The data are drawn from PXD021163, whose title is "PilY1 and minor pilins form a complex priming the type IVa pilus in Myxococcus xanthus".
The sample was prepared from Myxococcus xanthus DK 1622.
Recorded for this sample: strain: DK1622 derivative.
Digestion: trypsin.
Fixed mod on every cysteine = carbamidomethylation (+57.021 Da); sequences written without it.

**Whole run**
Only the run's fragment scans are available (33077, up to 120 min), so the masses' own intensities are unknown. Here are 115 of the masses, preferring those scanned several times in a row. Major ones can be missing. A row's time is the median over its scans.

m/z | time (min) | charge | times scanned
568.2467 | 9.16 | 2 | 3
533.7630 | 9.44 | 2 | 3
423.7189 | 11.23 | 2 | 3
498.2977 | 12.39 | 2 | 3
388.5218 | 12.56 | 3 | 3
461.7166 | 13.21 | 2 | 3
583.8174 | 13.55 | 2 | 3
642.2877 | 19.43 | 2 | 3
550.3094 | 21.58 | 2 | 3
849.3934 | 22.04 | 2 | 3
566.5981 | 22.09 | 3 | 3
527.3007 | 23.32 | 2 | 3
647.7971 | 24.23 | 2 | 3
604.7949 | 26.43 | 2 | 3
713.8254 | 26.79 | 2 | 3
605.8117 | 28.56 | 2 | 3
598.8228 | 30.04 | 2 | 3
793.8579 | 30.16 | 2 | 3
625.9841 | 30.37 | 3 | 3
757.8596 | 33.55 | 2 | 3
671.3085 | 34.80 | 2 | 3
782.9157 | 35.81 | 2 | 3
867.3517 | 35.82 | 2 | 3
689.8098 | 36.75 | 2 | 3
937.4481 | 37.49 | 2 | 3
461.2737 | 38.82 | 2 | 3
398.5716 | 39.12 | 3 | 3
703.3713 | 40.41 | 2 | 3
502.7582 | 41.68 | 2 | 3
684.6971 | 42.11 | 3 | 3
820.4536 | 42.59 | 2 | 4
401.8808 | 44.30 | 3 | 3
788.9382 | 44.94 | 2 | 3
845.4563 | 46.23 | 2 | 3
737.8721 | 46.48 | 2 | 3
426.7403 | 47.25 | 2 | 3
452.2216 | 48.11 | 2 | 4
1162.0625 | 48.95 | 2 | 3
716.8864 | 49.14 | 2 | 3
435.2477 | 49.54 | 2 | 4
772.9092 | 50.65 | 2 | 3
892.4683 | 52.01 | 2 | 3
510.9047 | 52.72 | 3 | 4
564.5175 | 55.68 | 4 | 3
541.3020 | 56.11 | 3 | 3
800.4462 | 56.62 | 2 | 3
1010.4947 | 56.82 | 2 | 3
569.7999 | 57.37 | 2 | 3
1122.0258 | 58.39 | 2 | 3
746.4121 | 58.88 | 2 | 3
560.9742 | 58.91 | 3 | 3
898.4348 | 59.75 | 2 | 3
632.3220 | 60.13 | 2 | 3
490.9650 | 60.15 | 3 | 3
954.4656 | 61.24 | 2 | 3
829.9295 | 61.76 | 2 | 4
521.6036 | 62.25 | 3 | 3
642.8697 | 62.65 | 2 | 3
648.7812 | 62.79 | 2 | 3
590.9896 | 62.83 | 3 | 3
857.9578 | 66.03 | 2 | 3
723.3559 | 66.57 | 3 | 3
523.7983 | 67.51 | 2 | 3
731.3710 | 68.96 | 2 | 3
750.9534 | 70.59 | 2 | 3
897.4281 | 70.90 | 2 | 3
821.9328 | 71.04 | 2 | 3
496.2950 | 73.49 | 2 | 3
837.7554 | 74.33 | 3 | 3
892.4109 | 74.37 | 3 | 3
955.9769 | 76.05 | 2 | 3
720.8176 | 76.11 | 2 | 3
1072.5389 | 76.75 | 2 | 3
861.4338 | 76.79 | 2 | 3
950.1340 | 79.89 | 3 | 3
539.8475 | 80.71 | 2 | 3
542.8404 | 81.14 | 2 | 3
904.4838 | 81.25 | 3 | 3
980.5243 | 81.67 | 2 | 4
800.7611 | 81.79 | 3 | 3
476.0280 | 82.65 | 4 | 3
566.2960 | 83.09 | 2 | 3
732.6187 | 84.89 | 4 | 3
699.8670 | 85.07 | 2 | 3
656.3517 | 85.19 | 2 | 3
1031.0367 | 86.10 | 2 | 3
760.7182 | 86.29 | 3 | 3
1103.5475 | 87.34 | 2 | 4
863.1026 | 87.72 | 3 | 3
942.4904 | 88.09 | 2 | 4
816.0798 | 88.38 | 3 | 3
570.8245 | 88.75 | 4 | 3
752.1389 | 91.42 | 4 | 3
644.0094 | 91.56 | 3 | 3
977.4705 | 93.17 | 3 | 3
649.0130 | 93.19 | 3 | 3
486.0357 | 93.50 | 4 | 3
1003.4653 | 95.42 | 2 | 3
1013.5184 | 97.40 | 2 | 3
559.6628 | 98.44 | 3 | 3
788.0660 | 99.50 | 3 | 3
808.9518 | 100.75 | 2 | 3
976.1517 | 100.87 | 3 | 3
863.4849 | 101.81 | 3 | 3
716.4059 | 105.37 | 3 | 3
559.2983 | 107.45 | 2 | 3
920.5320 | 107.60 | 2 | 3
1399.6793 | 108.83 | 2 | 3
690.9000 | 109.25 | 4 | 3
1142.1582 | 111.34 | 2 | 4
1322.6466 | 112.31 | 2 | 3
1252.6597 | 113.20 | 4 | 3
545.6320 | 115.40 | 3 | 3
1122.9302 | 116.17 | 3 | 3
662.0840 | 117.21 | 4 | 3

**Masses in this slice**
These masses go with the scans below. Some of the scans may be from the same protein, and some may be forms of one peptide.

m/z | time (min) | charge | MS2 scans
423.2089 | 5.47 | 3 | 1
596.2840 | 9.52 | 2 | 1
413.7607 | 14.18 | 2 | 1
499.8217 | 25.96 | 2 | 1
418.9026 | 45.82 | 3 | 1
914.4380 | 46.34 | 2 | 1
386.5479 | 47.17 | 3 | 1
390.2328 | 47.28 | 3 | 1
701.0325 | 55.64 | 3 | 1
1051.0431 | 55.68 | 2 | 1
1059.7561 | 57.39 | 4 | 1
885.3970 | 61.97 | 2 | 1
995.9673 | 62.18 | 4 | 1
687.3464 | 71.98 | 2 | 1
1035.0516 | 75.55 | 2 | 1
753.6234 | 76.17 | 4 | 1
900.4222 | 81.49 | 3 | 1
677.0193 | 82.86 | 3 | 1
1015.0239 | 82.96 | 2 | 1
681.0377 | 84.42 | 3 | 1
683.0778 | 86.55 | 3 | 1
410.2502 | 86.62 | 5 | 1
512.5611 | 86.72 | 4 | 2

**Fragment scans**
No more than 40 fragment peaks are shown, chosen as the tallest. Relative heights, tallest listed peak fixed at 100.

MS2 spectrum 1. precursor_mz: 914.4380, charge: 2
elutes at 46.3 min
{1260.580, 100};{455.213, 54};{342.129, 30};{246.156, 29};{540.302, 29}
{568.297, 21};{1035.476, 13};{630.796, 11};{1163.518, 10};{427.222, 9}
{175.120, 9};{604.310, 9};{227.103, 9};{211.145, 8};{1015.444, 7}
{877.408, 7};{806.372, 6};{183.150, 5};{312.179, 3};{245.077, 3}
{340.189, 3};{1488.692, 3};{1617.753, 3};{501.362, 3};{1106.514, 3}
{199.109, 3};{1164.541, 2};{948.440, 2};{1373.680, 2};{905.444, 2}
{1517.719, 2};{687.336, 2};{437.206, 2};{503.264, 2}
Suggested sequence: LPEDLPGASAASDTAADAR, probability 0.99
From: Non-ribosomal peptide synthase (MXAN_4596, Q1D3K9)
Assigned peaks: 1260.580 (y(14)), 455.213 (b(4)), 342.129 (int PED), 246.156 (y(2)), 540.302 (a(5)), 568.297 (b(5)), 1035.476 (y(11)), 630.796 (y(14) 2+), 1163.518 (y(13)), 427.222 (a(4)), 175.120 (y(1)), 604.310 (y(6)), 227.103 (int PE), 211.145 (b(2)), 877.408 (y(9)), 806.372 (y(8)), 183.150 (a(2)), 245.077 (int ED), 340.189 (b(3)), 1488.692 (y(16)), 1617.753 (y(17)), 1106.514 (y(12)), 199.109 (int PE-CO), 948.440 (y(10)), 1373.680 (y(15)), 905.444 (precursor-H2O 2+), 687.336 (y(15) 2+), 437.206 (b(4)-H2O), 503.264 (y(5))

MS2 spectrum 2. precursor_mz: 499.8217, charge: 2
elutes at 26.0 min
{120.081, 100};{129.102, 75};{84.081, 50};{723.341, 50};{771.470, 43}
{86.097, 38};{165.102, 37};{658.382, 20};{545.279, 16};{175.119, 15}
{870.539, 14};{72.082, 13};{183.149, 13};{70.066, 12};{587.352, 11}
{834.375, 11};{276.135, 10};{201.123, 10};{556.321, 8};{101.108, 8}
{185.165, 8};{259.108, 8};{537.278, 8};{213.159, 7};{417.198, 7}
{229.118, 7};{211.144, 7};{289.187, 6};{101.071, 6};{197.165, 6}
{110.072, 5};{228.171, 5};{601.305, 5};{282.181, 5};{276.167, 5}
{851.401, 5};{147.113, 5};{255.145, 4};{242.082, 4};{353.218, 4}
Suggested sequence: KVLATLTPR, probability 0.99
From: RNA polymerase sigma factor RpoD (rpoD, P17531)
Assigned peaks: 84.081 (imm K-NH3), 771.470 (y(7)), 86.097 (imm L/I), 658.382 (y(6)), 175.119 (y(1)), 870.539 (y(8)), 72.082 (imm V), 70.066 (imm P), 587.352 (y(5)), 101.108 (a(1)), 211.144 (b(2)-NH3), 228.171 (b(2)), 255.145 (y(2)-NH3)

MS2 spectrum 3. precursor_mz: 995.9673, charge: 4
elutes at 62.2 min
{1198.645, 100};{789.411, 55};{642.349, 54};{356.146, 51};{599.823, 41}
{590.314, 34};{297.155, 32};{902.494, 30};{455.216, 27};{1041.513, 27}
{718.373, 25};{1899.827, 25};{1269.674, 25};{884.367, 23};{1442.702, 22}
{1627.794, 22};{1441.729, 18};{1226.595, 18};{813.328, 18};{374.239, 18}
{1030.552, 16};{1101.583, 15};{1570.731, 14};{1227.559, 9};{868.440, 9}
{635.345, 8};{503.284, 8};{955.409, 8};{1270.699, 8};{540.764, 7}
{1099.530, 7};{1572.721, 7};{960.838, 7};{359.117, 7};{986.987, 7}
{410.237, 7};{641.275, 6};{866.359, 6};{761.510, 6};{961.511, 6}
Suggested sequence: DVIKDAPEETQSEGAEEAPEEVGEGDAPAQLAQSELNK, probability 0.90
From: RNA polymerase sigma factor RpoD (rpoD, P17531)
Assigned peaks: 1198.645 (y(11)), 789.411 (y(7)), 642.349 (b(6)), 356.146 (int PEE), 599.823 (y(11) 2+), 590.314 (y(5)), 297.155 (int PAQ), 902.494 (y(8)), 455.216 (int PEEV), 1041.513 (y(20) 2+), 718.373 (y(6)), 1899.827 (b(18)), 1269.674 (y(12)), 1627.794 (y(16)), 1441.729 (y(14)), 1226.595 (b(11)), 374.239 (y(3)), 1030.552 (y(9)), 1101.583 (y(10)), 1570.731 (b(15)), 868.440 (b(8)), 635.345 (y(12) 2+), 503.284 (y(4)), 540.764 (b(10)-H2O 2+), 359.117 (int GEGD), 410.237 (int PAQL), 641.275 (int PEEVGE)

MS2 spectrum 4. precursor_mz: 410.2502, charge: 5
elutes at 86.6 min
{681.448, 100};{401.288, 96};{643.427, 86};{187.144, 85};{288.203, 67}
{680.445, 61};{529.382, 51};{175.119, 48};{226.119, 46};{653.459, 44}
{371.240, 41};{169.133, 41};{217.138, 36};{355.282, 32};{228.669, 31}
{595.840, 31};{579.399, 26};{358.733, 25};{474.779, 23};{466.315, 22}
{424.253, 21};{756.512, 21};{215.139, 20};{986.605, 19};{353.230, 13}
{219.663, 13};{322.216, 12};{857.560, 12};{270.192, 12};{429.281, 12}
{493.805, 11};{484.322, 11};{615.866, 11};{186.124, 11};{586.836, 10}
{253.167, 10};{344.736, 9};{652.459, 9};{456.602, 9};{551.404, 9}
Suggested sequence: TIRIPVHMIETINKLIR, probability 0.99
From: RNA polymerase sigma factor RpoD (rpoD, P17531)
Assigned peaks: 401.288 (y(3)), 643.427 (y(5)), 187.144 (a(2)), 288.203 (y(2)), 680.445 (b(6)), 529.382 (y(4)), 175.119 (y(1)), 371.240 (b(3)), 595.840 (b(10) 2+), 474.779 (b(8) 2+), 466.315 (b(4)-H2O), 756.512 (y(6)), 215.139 (b(2)), 986.605 (y(8)), 353.230 (b(3)-H2O), 322.216 (y(5) 2+), 857.560 (y(7)), 270.192 (y(2)-H2O), 429.281 (y(7) 2+), 493.805 (y(8) 2+), 484.322 (b(4)), 615.866 (y(10) 2+), 186.124 (b(3) 2+), 586.836 (b(10)-H2O 2+), 456.602 (y(11) 3+)

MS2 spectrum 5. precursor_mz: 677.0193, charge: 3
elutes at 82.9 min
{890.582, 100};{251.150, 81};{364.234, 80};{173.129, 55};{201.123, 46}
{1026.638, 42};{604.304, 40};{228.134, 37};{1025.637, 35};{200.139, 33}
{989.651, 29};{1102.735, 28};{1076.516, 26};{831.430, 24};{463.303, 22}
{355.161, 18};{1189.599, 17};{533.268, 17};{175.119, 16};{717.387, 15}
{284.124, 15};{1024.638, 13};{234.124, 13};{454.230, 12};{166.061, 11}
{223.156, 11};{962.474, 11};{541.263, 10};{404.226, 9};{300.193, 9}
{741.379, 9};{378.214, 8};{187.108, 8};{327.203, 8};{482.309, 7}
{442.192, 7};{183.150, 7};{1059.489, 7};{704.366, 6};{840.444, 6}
Suggested sequence: SLVSPADAVINMNLAEQTR, probability 0.99
From: RNA polymerase sigma factor RpoD (rpoD, P17531)
Assigned peaks: 173.129 (a(2)), 201.123 (b(2)), 604.304 (y(5)), 1076.516 (y(9)), 831.430 (y(7)), 355.161 (int PADA), 1189.599 (y(10)), 533.268 (y(4)), 175.119 (y(1)), 717.387 (y(6)), 284.124 (int PAD), 454.230 (int PADAV), 962.474 (y(8)), 404.226 (y(3)), 300.193 (b(3)), 741.379 (b(8)), 327.203 (int VIN), 1059.489 (y(9)-NH3), 840.444 (b(9))

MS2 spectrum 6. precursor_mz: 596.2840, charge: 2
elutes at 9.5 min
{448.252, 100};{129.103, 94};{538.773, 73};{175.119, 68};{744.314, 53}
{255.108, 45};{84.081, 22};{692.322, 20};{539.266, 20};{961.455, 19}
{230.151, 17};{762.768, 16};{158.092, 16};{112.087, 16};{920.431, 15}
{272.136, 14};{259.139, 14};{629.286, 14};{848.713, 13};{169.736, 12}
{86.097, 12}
Suggested sequence: DRIDEDTATR, probability 0.99
From: Non-ribosomal peptide synthase (MXAN_4596, Q1D3K9)
Assigned peaks: 448.252 (y(4)), 538.773 (y(9) 2+), 175.119 (y(1)), 744.314 (b(6)), 255.108 (b(2)-NH3), 692.322 (y(6)), 158.092 (y(1)-NH3), 112.087 (imm R-NH3), 920.431 (y(8)), 272.136 (b(2)), 259.139 (y(2)-NH3), 629.286 (b(5)), 86.097 (imm L/I)

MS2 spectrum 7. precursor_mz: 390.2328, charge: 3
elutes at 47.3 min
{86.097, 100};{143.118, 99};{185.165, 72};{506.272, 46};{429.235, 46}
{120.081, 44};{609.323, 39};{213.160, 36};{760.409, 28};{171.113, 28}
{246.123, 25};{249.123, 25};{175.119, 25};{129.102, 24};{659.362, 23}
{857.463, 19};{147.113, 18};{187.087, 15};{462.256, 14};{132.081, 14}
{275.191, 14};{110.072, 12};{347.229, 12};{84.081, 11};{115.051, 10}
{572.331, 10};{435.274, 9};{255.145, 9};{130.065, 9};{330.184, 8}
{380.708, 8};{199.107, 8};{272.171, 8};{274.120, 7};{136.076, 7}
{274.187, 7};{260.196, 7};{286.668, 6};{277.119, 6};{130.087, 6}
Suggested sequence: VLVPTSHFIR, probability 0.99
From: Isocitrate lyase (aceA, Q1CYF7)
Assigned peaks: 86.097 (imm L/I), 185.165 (a(2)), 429.235 (y(7) 2+), 120.081 (imm F), 213.160 (b(2)), 760.409 (y(6)), 171.113 (int PT-CO), 175.119 (y(1)), 659.362 (y(5)), 857.463 (y(7)), 110.072 (imm H), 572.331 (y(4)), 435.274 (y(3)), 330.184 (y(5) 2+), 380.708 (y(6) 2+), 199.107 (int PT), 286.668 (y(4) 2+)

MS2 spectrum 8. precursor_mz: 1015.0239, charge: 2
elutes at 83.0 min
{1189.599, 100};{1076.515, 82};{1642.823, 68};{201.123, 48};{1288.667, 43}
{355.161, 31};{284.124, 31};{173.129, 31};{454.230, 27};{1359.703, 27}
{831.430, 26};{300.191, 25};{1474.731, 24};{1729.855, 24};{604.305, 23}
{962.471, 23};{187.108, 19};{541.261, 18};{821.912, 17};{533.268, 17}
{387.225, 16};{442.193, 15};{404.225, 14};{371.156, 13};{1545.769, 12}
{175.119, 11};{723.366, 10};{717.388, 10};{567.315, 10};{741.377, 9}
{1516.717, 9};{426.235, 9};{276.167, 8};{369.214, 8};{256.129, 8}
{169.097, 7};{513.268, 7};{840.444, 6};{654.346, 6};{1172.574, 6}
The same neutral mass as scan 5, in a different charge state and at about the same time. Shared peaks include that scan's y(3), y(4), y(5), y(6), y(7), y(8), y(9) and y(10).
Suggested sequence: SLVSPADAVINMNLAEQTR, probability 0.99
From: RNA polymerase sigma factor RpoD (rpoD, P17531)
Assigned peaks: 1189.599 (y(10)), 1076.515 (y(9)), 1642.823 (y(15)), 201.123 (b(2)), 1288.667 (y(11)), 355.161 (int PADA), 284.124 (int PAD), 173.129 (a(2)), 454.230 (int PADAV), 1359.703 (y(12)), 831.430 (y(7)), 300.191 (b(3)), 1474.731 (y(13)), 1729.855 (y(16)), 604.305 (y(5)), 962.471 (y(8)), 187.108 (int VS), 821.912 (y(15) 2+), 533.268 (y(4)), 387.225 (b(4)), 404.225 (y(3)), 371.156 (int SPAD), 1545.769 (y(14)), 175.119 (y(1)), 723.366 (b(8)-H2O), 717.388 (y(6)), 567.315 (int PADAVI), 741.377 (b(8)), 276.167 (y(2)), 369.214 (b(4)-H2O), 256.129 (int SPA), 169.097 (int PA), 840.444 (b(9)), 1172.574 (y(10)-NH3)

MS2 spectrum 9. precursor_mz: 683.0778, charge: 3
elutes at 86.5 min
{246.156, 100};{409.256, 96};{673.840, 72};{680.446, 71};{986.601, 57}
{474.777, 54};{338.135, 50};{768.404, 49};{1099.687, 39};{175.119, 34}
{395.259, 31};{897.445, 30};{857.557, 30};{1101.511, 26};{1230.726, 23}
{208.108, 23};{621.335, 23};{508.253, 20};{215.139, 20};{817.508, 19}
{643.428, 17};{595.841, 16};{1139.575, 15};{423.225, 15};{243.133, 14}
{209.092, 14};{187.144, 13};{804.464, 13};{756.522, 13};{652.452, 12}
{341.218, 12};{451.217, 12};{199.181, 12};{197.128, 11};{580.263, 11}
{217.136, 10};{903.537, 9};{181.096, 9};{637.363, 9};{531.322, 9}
Same neutral mass as scan 4, in a different charge state and at about the same time. The peaks in common include that scan's b(2), b(6), b(8) 2+, b(10) 2+, y(1), y(5), y(7) and y(8).
Suggested sequence: TIRIPVHMIETINKLIR, probability 0.99
From: RNA polymerase sigma factor RpoD (rpoD, P17531)
Assigned peaks: 409.256 (b(7) 2+), 680.446 (b(6)), 986.601 (y(8)), 474.777 (b(8) 2+), 1099.687 (y(9)), 175.119 (y(1)), 857.557 (y(7)), 1230.726 (y(10)), 215.139 (b(2)), 817.508 (b(7)), 643.428 (y(5)), 595.841 (b(10) 2+), 243.133 (int IE), 187.144 (a(2)), 652.452 (a(6)), 197.128 (b(2)-H2O), 637.363 (b(11)-H2O 2+), 531.322 (b(9) 2+)
Further peaks fit a co-eluting peptide: QPELEFIFDAR (2+, m/z 682.85): 246.156 (y(2)), 508.253 (y(4)), 621.335 (y(5)), 768.404 (y(6)), 897.445 (y(7)), 1139.575 (y(9))

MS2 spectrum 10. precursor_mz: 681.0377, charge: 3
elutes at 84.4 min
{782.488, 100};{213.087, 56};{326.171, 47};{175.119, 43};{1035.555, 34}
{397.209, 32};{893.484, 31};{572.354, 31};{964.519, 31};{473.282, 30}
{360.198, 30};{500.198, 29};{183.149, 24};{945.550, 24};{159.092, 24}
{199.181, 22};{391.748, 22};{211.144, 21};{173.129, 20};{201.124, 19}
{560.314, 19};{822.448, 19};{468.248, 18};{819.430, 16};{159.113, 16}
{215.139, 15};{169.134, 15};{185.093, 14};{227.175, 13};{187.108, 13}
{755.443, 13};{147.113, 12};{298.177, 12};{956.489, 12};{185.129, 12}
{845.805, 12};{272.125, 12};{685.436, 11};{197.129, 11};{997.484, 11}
Suggested sequence: LLAEAPGTEDVYPLVLGQR, probability 0.99
From: Non-ribosomal peptide synthase (MXAN_4596, Q1D3K9)
Assigned peaks: 782.488 (y(7)), 175.119 (y(1)), 572.354 (y(5)), 964.519 (y(18) 2+), 473.282 (y(4)), 360.198 (y(3)), 500.198 (int PGTED), 945.550 (y(8)), 199.181 (a(2)), 391.748 (y(7) 2+), 227.175 (b(2)), 272.125 (int AEA), 685.436 (y(6)), 997.484 (b(10))

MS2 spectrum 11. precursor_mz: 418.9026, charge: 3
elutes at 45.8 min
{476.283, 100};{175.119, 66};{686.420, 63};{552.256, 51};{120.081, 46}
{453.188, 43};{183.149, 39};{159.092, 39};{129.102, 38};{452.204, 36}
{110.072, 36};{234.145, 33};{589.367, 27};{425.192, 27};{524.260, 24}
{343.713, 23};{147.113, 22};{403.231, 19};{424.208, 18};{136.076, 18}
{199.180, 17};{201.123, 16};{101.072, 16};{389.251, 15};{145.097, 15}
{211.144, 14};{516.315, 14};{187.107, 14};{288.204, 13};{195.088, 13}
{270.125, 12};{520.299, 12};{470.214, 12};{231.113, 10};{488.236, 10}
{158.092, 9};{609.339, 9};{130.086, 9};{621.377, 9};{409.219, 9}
Suggested sequence: QFGHVPLSTLR, probability 0.99
From: Non-ribosomal peptide synthase (MXAN_4596, Q1D3K9)
Assigned peaks: 476.283 (y(4)), 175.119 (y(1)), 686.420 (y(6)), 552.256 (b(5)-NH3), 120.081 (imm F), 453.188 (b(4)-NH3), 183.149 (int PL-CO), 452.204 (b(4)-H2O), 110.072 (imm H), 589.367 (y(5)), 343.713 (y(6) 2+), 201.123 (int LS), 101.072 (a(1)), 389.251 (y(3)), 211.144 (int PL), 288.204 (y(2)), 195.088 (int GH), 470.214 (b(4)), 158.092 (y(1)-NH3)

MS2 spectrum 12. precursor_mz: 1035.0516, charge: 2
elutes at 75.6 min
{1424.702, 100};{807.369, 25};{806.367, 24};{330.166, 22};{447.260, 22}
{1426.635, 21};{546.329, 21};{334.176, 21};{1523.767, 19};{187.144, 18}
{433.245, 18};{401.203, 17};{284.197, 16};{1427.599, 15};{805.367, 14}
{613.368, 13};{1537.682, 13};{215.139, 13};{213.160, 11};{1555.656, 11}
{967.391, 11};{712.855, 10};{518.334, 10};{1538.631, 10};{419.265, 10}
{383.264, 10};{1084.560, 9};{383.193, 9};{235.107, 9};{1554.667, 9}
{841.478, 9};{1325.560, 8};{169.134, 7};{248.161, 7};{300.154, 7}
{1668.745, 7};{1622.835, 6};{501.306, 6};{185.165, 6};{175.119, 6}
Suggested sequence: LVAYVVPNEGADVEPEVLR, probability 0.99
From: Non-ribosomal peptide synthase (MXAN_4596, Q1D3K9)
Assigned peaks: 1424.702 (y(13)), 447.260 (b(4)), 546.329 (b(5)), 334.176 (int VAY), 1523.767 (y(14)), 433.245 (int VAYV), 284.197 (b(3)), 613.368 (y(5)), 213.160 (b(2)), 712.855 (y(13) 2+), 518.334 (a(5)), 419.265 (a(4)), 1084.560 (y(10)), 235.107 (int AY), 841.478 (y(7)), 1622.835 (y(15)), 185.165 (a(2)), 175.119 (y(1))

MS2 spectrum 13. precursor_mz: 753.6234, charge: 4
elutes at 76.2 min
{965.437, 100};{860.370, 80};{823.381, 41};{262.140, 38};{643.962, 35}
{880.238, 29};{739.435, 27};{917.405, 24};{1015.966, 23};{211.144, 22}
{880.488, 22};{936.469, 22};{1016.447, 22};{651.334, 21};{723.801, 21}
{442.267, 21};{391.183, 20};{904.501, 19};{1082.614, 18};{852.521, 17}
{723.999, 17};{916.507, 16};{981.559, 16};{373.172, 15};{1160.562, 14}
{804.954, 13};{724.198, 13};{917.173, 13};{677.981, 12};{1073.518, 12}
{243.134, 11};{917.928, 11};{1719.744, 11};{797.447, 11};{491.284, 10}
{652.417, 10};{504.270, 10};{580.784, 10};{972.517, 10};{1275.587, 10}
Suggested sequence: IAKEPISLETPIGEEEDSHLGDFIEDK, probability 0.99
From: RNA polymerase sigma factor RpoD (rpoD, P17531)
Assigned peaks: 965.437 (y(17) 2+), 860.370 (y(15) 2+), 823.381 (y(7)), 262.140 (y(2)), 643.962 (y(17) 3+), 739.435 (b(7)), 1015.966 (y(18) 2+), 211.144 (int PI), 936.469 (y(8)), 651.334 (y(5)), 442.267 (b(4)), 391.183 (y(3)), 1082.614 (b(10)), 852.521 (b(8)), 981.559 (b(9)), 373.172 (y(3)-H2O), 1160.562 (y(10)), 1073.518 (y(9)), 243.134 (int LE), 1719.744 (y(15)), 491.284 (b(9) 2+), 504.270 (y(4)), 580.784 (y(10) 2+), 1275.587 (y(11))

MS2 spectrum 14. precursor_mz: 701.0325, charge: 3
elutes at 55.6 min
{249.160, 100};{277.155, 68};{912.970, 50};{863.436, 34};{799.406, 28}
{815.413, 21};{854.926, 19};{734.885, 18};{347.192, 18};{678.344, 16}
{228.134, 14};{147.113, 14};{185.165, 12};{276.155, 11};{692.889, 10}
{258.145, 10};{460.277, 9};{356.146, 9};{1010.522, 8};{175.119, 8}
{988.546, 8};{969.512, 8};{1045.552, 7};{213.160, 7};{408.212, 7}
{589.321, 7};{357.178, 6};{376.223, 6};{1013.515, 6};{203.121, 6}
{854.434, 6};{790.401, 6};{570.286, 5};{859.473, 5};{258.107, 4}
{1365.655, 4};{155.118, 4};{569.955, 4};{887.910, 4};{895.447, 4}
Suggested sequence: YLVQEIGREPTPEEIAEK, probability 0.99
From: RNA polymerase sigma factor RpoD (rpoD, P17531)
Assigned peaks: 249.160 (a(2)), 277.155 (b(2)), 912.970 (y(16) 2+), 863.436 (y(15) 2+), 799.406 (y(14) 2+), 815.413 (y(7)), 854.926 (y(15)-NH3 2+), 734.885 (y(13) 2+), 347.192 (y(3)), 678.344 (y(12) 2+), 228.134 (int VQ), 147.113 (y(1)), 185.165 (int LV-CO), 276.155 (y(2)), 258.145 (y(2)-H2O), 460.277 (y(4)), 356.146 (int PEE), 969.512 (y(17) 2+), 213.160 (int LV), 408.212 (y(7) 2+), 589.321 (y(5)), 357.178 (int VQE), 376.223 (b(3)), 1013.515 (y(9)), 854.434 (y(15)-H2O 2+), 790.401 (y(14)-H2O 2+), 258.107 (int QE)

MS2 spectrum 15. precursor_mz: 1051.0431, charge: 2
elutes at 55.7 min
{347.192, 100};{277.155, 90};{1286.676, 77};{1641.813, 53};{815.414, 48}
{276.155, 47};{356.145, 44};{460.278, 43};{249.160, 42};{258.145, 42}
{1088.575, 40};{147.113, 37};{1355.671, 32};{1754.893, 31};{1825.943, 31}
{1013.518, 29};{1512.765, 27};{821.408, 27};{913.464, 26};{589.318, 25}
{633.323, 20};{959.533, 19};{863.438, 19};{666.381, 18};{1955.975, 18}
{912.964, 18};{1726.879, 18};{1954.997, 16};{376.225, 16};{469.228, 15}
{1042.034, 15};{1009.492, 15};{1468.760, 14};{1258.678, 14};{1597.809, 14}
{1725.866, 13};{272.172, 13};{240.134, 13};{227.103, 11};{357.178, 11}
Same neutral mass as scan 14, in a different charge state and at about the same time. Recurring here: that scan's y(2), y(3), y(4), y(5), y(7), y(9), y(15) 2+ and y(16) 2+.
Suggested sequence: YLVQEIGREPTPEEIAEK, probability 0.99
From: RNA polymerase sigma factor RpoD (rpoD, P17531)
Assigned peaks: 347.192 (y(3)), 277.155 (b(2)), 1286.676 (b(11)), 1641.813 (b(14)), 815.414 (y(7)), 276.155 (y(2)), 356.145 (int PEE), 460.278 (y(4)), 249.160 (a(2)), 258.145 (y(2)-H2O), 1088.575 (b(9)), 147.113 (y(1)), 1355.671 (y(12)), 1754.893 (b(15)), 1825.943 (b(16)), 1013.518 (y(9)), 1512.765 (b(13)), 821.408 (b(14) 2+), 913.464 (b(16) 2+), 589.318 (y(5)), 633.323 (b(5)), 959.533 (b(8)), 863.438 (y(15) 2+), 912.964 (y(16) 2+), 1726.879 (y(15) isotope), 1954.997 (b(17)), 376.225 (b(3)), 469.228 (int PEEI), 1042.034 (precursor-H2O 2+), 1468.760 (y(13)), 1258.678 (a(11)), 1597.809 (y(14)), 1725.866 (y(15)), 227.103 (int EP), 357.178 (int VQE)

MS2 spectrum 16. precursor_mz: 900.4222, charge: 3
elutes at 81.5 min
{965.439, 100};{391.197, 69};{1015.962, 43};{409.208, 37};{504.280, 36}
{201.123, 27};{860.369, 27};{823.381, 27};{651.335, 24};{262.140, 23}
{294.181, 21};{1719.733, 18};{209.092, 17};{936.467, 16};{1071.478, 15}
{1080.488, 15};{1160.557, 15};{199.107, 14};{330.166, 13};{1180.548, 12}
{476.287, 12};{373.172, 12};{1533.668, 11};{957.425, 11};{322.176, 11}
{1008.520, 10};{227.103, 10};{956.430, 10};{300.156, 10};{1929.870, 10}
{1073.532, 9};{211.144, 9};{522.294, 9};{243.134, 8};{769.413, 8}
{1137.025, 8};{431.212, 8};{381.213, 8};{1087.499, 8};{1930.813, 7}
Compared with scan 13, the neutral mass is about 312.22 Da lighter. Recurring here: that scan's y(7), y(8), y(9), y(10), y(15), y(15) 2+, y(17) 2+ and y(18) 2+.
Suggested sequence: EPISLETPIGEEEDSHLGDFIEDK, probability 0.99
From: RNA polymerase sigma factor RpoD (rpoD, P17531)
Assigned peaks: 965.439 (y(17) 2+), 1015.962 (y(18) 2+), 409.208 (b(4)-H2O), 201.123 (int IS), 860.369 (y(15) 2+), 823.381 (y(7)), 651.335 (y(5)), 262.140 (y(2)), 1719.733 (y(15)), 209.092 (b(2)-H2O), 936.467 (y(8)), 1071.478 (y(19)-H2O 2+), 1080.488 (y(19) 2+), 1160.557 (y(10)), 199.107 (a(2)), 330.166 (int SLE), 1180.548 (y(21) 2+), 373.172 (y(3)-H2O), 1533.668 (y(13)), 322.176 (b(3)-H2O), 227.103 (b(2)), 956.430 (y(17)-H2O 2+), 300.156 (int IGE), 1929.870 (y(17)), 1073.532 (y(9)), 211.144 (int PI), 522.294 (b(5)-H2O), 243.134 (int LE), 1137.025 (y(20) 2+), 431.212 (int SLET)

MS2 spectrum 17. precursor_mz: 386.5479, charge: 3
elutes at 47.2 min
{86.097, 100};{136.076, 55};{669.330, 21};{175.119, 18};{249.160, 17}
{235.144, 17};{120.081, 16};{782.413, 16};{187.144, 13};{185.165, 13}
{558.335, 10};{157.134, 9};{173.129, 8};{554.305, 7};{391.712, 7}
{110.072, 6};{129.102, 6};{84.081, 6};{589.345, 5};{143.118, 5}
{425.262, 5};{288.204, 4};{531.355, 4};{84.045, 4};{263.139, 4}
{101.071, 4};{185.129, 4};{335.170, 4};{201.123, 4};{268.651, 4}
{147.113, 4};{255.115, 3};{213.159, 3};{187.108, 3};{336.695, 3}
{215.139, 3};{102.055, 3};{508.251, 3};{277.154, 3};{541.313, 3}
Suggested sequence: LYVLDEHLR, probability 0.99
From: Non-ribosomal peptide synthase (MXAN_4596, Q1D3K9)
Assigned peaks: 86.097 (imm L/I), 136.076 (imm Y), 669.330 (y(5)), 175.119 (y(1)), 249.160 (a(2)), 235.144 (int YV-CO), 782.413 (y(6)), 185.165 (int VL-CO), 554.305 (y(4)), 391.712 (y(6) 2+), 110.072 (imm H), 425.262 (y(3)), 288.204 (y(2)), 84.045 (imm E-H2O), 263.139 (int YV), 335.170 (y(5) 2+), 268.651 (y(4)-H2O 2+), 213.159 (int VL), 102.055 (imm E), 277.154 (b(2))

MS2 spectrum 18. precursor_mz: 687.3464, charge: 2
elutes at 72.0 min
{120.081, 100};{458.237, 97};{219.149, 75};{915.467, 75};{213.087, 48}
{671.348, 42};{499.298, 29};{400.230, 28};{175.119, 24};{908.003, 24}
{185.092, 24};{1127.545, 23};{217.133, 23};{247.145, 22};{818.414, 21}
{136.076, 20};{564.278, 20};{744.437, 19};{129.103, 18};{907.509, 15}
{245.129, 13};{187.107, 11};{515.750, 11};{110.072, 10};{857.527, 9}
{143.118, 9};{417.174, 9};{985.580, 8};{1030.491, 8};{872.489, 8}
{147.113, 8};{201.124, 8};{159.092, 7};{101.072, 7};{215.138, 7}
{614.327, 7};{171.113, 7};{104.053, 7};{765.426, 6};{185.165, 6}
Suggested sequence: FVPDPFGDVPGAR, probability 0.99
From: Non-ribosomal peptide synthase (MXAN_4596, Q1D3K9)
Assigned peaks: 120.081 (imm F), 458.237 (y(9) 2+), 219.149 (a(2)), 915.467 (y(9)), 213.087 (int PD), 671.348 (y(7)), 499.298 (y(5)), 400.230 (y(4)), 175.119 (y(1)), 185.092 (int PD-CO), 1127.545 (y(11)), 217.133 (int PF-CO), 247.145 (b(2)), 818.414 (y(8)), 564.278 (y(11) 2+), 245.129 (int PF), 515.750 (y(10) 2+), 417.174 (int DPFG), 1030.491 (y(10)), 614.327 (y(6))

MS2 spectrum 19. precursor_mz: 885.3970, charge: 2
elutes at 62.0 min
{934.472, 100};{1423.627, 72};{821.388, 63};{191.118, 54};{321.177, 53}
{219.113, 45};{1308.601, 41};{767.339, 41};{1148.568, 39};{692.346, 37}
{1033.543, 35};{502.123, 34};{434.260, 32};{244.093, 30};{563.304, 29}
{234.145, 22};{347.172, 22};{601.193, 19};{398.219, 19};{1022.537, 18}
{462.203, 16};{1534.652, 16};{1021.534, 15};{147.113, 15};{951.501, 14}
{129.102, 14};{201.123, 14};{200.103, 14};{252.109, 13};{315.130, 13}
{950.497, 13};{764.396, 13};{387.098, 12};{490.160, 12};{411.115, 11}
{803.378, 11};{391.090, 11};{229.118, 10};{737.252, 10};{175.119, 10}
Suggested sequence: FAQDCDVLEEELSSK, probability 0.99
From: RNA polymerase sigma factor RpoD (rpoD, P17531)
Assigned peaks: 934.472 (y(8)), 1423.627 (y(12)), 821.388 (y(7)), 191.118 (a(2)), 321.177 (y(3)), 219.113 (b(2)), 1308.601 (y(11)), 767.339 (y(13)-H2O 2+), 1148.568 (y(10)), 692.346 (y(6)), 1033.543 (y(9)), 434.260 (y(4)), 244.093 (int QD), 563.304 (y(5)), 234.145 (y(2)), 347.172 (b(3)), 462.203 (b(4)), 1534.652 (y(13)-NH3), 147.113 (y(1)), 129.102 (y(1)-H2O), 201.123 (int LS), 200.103 (int AQ), 315.130 (int AQD), 490.160 (int DCDV), 803.378 (y(7)-H2O), 391.090 (int DCD), 737.252 (b(6))

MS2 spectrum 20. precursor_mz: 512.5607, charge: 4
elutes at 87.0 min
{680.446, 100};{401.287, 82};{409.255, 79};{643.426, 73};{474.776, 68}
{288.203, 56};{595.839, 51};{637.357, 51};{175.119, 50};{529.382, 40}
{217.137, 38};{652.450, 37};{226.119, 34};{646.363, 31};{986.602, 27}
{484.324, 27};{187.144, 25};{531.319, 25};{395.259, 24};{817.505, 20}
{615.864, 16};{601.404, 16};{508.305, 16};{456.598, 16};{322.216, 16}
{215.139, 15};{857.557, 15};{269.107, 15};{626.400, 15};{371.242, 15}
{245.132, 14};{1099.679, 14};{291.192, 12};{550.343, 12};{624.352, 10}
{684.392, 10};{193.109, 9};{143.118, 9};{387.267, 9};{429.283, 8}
Same neutral mass as scan 4, at another charge and at about the same time. Shared peaks include that scan's y(4), y(5), y(5) 2+, y(7), y(7) 2+, y(8), y(10) 2+ and y(11) 3+.
Suggested sequence: TIRIPVHMIETINKLIR, probability 0.99
From: RNA polymerase sigma factor RpoD (rpoD, P17531)
Assigned peaks: 680.446 (b(6)), 401.287 (y(3)), 409.255 (b(7) 2+), 643.426 (y(5)), 474.776 (b(8) 2+), 288.203 (y(2)), 595.839 (b(10) 2+), 637.357 (b(11)-H2O 2+), 175.119 (y(1)), 529.382 (y(4)), 217.137 (int MI-CO), 652.450 (a(6)), 646.363 (b(11) 2+), 986.602 (y(8)), 484.324 (b(4)), 187.144 (a(2)), 531.319 (b(9) 2+), 817.505 (b(7)), 615.864 (y(10) 2+), 508.305 (precursor-NH3 4+), 456.598 (y(11) 3+), 322.216 (y(5) 2+), 215.139 (b(2)), 857.557 (y(7)), 269.107 (int HM), 626.400 (y(5)-NH3), 371.242 (b(3)), 245.132 (int MI), 1099.679 (y(9)), 291.192 (b(5) 2+), 550.343 (y(9) 2+), 684.392 (y(11) 2+), 429.283 (y(7) 2+)

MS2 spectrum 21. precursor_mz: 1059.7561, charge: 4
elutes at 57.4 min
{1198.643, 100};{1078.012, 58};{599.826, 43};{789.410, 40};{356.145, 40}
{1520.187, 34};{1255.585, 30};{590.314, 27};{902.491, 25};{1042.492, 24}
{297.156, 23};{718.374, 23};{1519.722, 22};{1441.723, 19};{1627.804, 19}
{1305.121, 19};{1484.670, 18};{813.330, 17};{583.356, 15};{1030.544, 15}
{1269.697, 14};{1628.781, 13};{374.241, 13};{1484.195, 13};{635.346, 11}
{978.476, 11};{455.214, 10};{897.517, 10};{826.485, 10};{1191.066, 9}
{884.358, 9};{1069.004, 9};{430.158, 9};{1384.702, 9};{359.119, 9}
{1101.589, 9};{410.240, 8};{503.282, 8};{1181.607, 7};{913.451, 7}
Against scan 3, this peptide measures about 255.16 Da heavier. The peaks in common include that scan's y(9), y(10), y(11), y(11) 2+, y(12), y(12) 2+, y(14) and y(16). Shifted by that mass: that scan's b(6) to 897.517 (b(8) here).
Suggested sequence: VRDVIKDAPEETQSEGAEEAPEEVGEGDAPAQLAQSELNK, probability 0.99
From: RNA polymerase sigma factor RpoD (rpoD, P17531)
Assigned peaks: 1198.643 (y(11)), 1078.012 (b(20) 2+), 599.826 (y(11) 2+), 789.410 (y(7)), 356.145 (int PEE), 1255.585 (b(23) 2+), 590.314 (y(5)), 902.491 (y(8)), 1042.492 (b(19) 2+), 297.156 (int PAQ), 718.374 (y(6)), 1441.723 (y(14)), 1627.804 (y(16)), 1305.121 (b(24) 2+), 583.356 (b(5)), 1030.544 (y(9)), 1269.697 (y(12)), 374.241 (y(3)), 1484.195 (b(28) 2+), 635.346 (y(12) 2+), 455.214 (int PEEV), 897.517 (b(8)), 826.485 (b(7)), 1191.066 (b(22) 2+), 1069.004 (b(20)-H2O 2+), 1384.702 (y(13)), 359.119 (int GEGD), 1101.589 (y(10)), 410.240 (int PAQL), 503.282 (y(4)), 1181.607 (y(11)-NH3), 913.451 (b(17) 2+)

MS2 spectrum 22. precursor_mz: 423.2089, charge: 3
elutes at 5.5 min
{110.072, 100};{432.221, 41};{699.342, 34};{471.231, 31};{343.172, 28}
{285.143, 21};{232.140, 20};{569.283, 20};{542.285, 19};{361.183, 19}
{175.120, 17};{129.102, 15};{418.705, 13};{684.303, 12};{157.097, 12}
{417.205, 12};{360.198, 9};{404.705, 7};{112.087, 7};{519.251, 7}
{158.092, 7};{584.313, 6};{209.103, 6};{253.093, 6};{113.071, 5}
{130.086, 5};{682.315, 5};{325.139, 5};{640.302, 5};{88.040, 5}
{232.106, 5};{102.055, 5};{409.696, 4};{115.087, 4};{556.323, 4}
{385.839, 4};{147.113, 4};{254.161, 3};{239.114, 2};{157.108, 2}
Suggested sequence: RADQIDHAEGR, probability 0.99
From: Isocitrate lyase (aceA, Q1CYF7)
Assigned peaks: 110.072 (imm H), 432.221 (y(4)), 699.342 (b(6)), 471.231 (b(4)), 343.172 (b(3)), 285.143 (y(5) 2+), 232.140 (y(2)), 569.283 (y(5)), 361.183 (y(3)), 175.120 (y(1)), 418.705 (b(7) 2+), 684.303 (y(6)), 417.205 (precursor-H2O 3+), 112.087 (imm R-NH3), 158.092 (y(1)-NH3), 584.313 (b(5)), 209.103 (int HA), 253.093 (int DH), 682.315 (b(6)-NH3), 88.040 (imm D), 102.055 (imm E), 409.696 (b(7)-H2O 2+), 556.323 (a(5)), 157.108 (y(1)-H2O)

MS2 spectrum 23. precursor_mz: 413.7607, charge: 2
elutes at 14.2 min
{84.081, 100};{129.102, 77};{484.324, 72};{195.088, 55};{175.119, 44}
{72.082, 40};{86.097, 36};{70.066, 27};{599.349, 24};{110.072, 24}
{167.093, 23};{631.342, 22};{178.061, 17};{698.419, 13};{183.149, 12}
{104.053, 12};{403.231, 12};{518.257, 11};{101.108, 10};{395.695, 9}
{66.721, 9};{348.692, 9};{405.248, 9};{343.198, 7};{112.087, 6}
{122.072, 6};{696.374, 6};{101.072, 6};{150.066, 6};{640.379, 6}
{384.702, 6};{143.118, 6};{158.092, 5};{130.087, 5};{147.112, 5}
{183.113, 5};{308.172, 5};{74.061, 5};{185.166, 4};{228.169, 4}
Suggested sequence: KVDPVIR, probability 0.98
From: RNA polymerase sigma factor RpoD (rpoD, P17531)
Assigned peaks: 84.081 (imm K-NH3), 484.324 (y(4)), 175.119 (y(1)), 72.082 (imm V), 86.097 (imm L/I), 70.066 (imm P), 599.349 (y(5)), 698.419 (y(6)), 101.108 (a(1)), 405.248 (precursor-NH3 2+), 343.198 (b(3)), 112.087 (imm R-NH3), 158.092 (y(1)-NH3), 228.169 (b(2))
Further peaks fit a co-eluting peptide: GHLDLDR (2+, m/z 413.21): 195.088 (b(2)), 308.172 (b(3)), 403.231 (y(3)), 518.257 (y(4)), 631.342 (y(5))

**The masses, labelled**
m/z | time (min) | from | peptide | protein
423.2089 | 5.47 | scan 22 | RADQIDHAEGR | aceA
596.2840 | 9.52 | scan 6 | DRIDEDTATR | Non-ribosomal peptide synthase (Q1D3K9)
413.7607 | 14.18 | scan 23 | KVDPVIR | rpoD
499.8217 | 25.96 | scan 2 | KVLATLTPR | rpoD
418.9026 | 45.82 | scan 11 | QFGHVPLSTLR | Non-ribosomal peptide synthase (Q1D3K9)
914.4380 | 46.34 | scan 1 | LPEDLPGASAASDTAADAR | Non-ribosomal peptide synthase (Q1D3K9)
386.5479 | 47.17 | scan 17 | LYVLDEHLR | Non-ribosomal peptide synthase (Q1D3K9)
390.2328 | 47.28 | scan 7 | VLVPTSHFIR | aceA
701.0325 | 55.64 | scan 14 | YLVQEIGREPTPEEIAEK | rpoD
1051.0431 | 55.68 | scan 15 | YLVQEIGREPTPEEIAEK | rpoD
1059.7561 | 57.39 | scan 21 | VRDVIKDAPEETQSEGAEEAPEEVGEGDAPAQLAQSELNK | rpoD
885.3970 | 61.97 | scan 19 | FAQDCDVLEEELSSK | rpoD
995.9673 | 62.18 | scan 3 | DVIKDAPEETQSEGAEEAPEEVGEGDAPAQLAQSELNK | rpoD
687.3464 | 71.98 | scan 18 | FVPDPFGDVPGAR | Non-ribosomal peptide synthase (Q1D3K9)
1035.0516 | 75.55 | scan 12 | LVAYVVPNEGADVEPEVLR | Non-ribosomal peptide synthase (Q1D3K9)
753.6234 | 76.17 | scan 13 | IAKEPISLETPIGEEEDSHLGDFIEDK | rpoD
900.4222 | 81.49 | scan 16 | EPISLETPIGEEEDSHLGDFIEDK | rpoD
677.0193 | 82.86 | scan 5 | SLVSPADAVINMNLAEQTR | rpoD
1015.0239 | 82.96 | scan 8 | SLVSPADAVINMNLAEQTR | rpoD
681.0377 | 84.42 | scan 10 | LLAEAPGTEDVYPLVLGQR | Non-ribosomal peptide synthase (Q1D3K9)
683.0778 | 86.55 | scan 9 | TIRIPVHMIETINKLIR | rpoD
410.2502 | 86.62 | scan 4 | TIRIPVHMIETINKLIR | rpoD
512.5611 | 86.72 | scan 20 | TIRIPVHMIETINKLIR | rpoD

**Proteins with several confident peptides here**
- Scans 1, 6, 10, 11, 12, 17 and 18: 7 peptides of Non-ribosomal peptide synthase (MXAN_4596, Q1D3K9). These scans cover residues 857-865, 897-909, 974-992, 1331-1349, 1588-1606, 1919-1929 and 1997-2006 of its 2048 residues.
- Scans 2, 3, 4, 5, 8, 9, 13, 14, 15, 16, 19, 20, 21 and 23: 10 peptides of RNA polymerase sigma factor RpoD (rpoD, P17531). These scans cover residues 17-23, 259-298, 312-326, 544-560, 564-581 and 595-649 of its 708 residues.
- Scans 7 and 22: 2 peptides of Isocitrate lyase (aceA, Q1CYF7). These scans cover residues 129-139 and 196-205 of its 428 residues.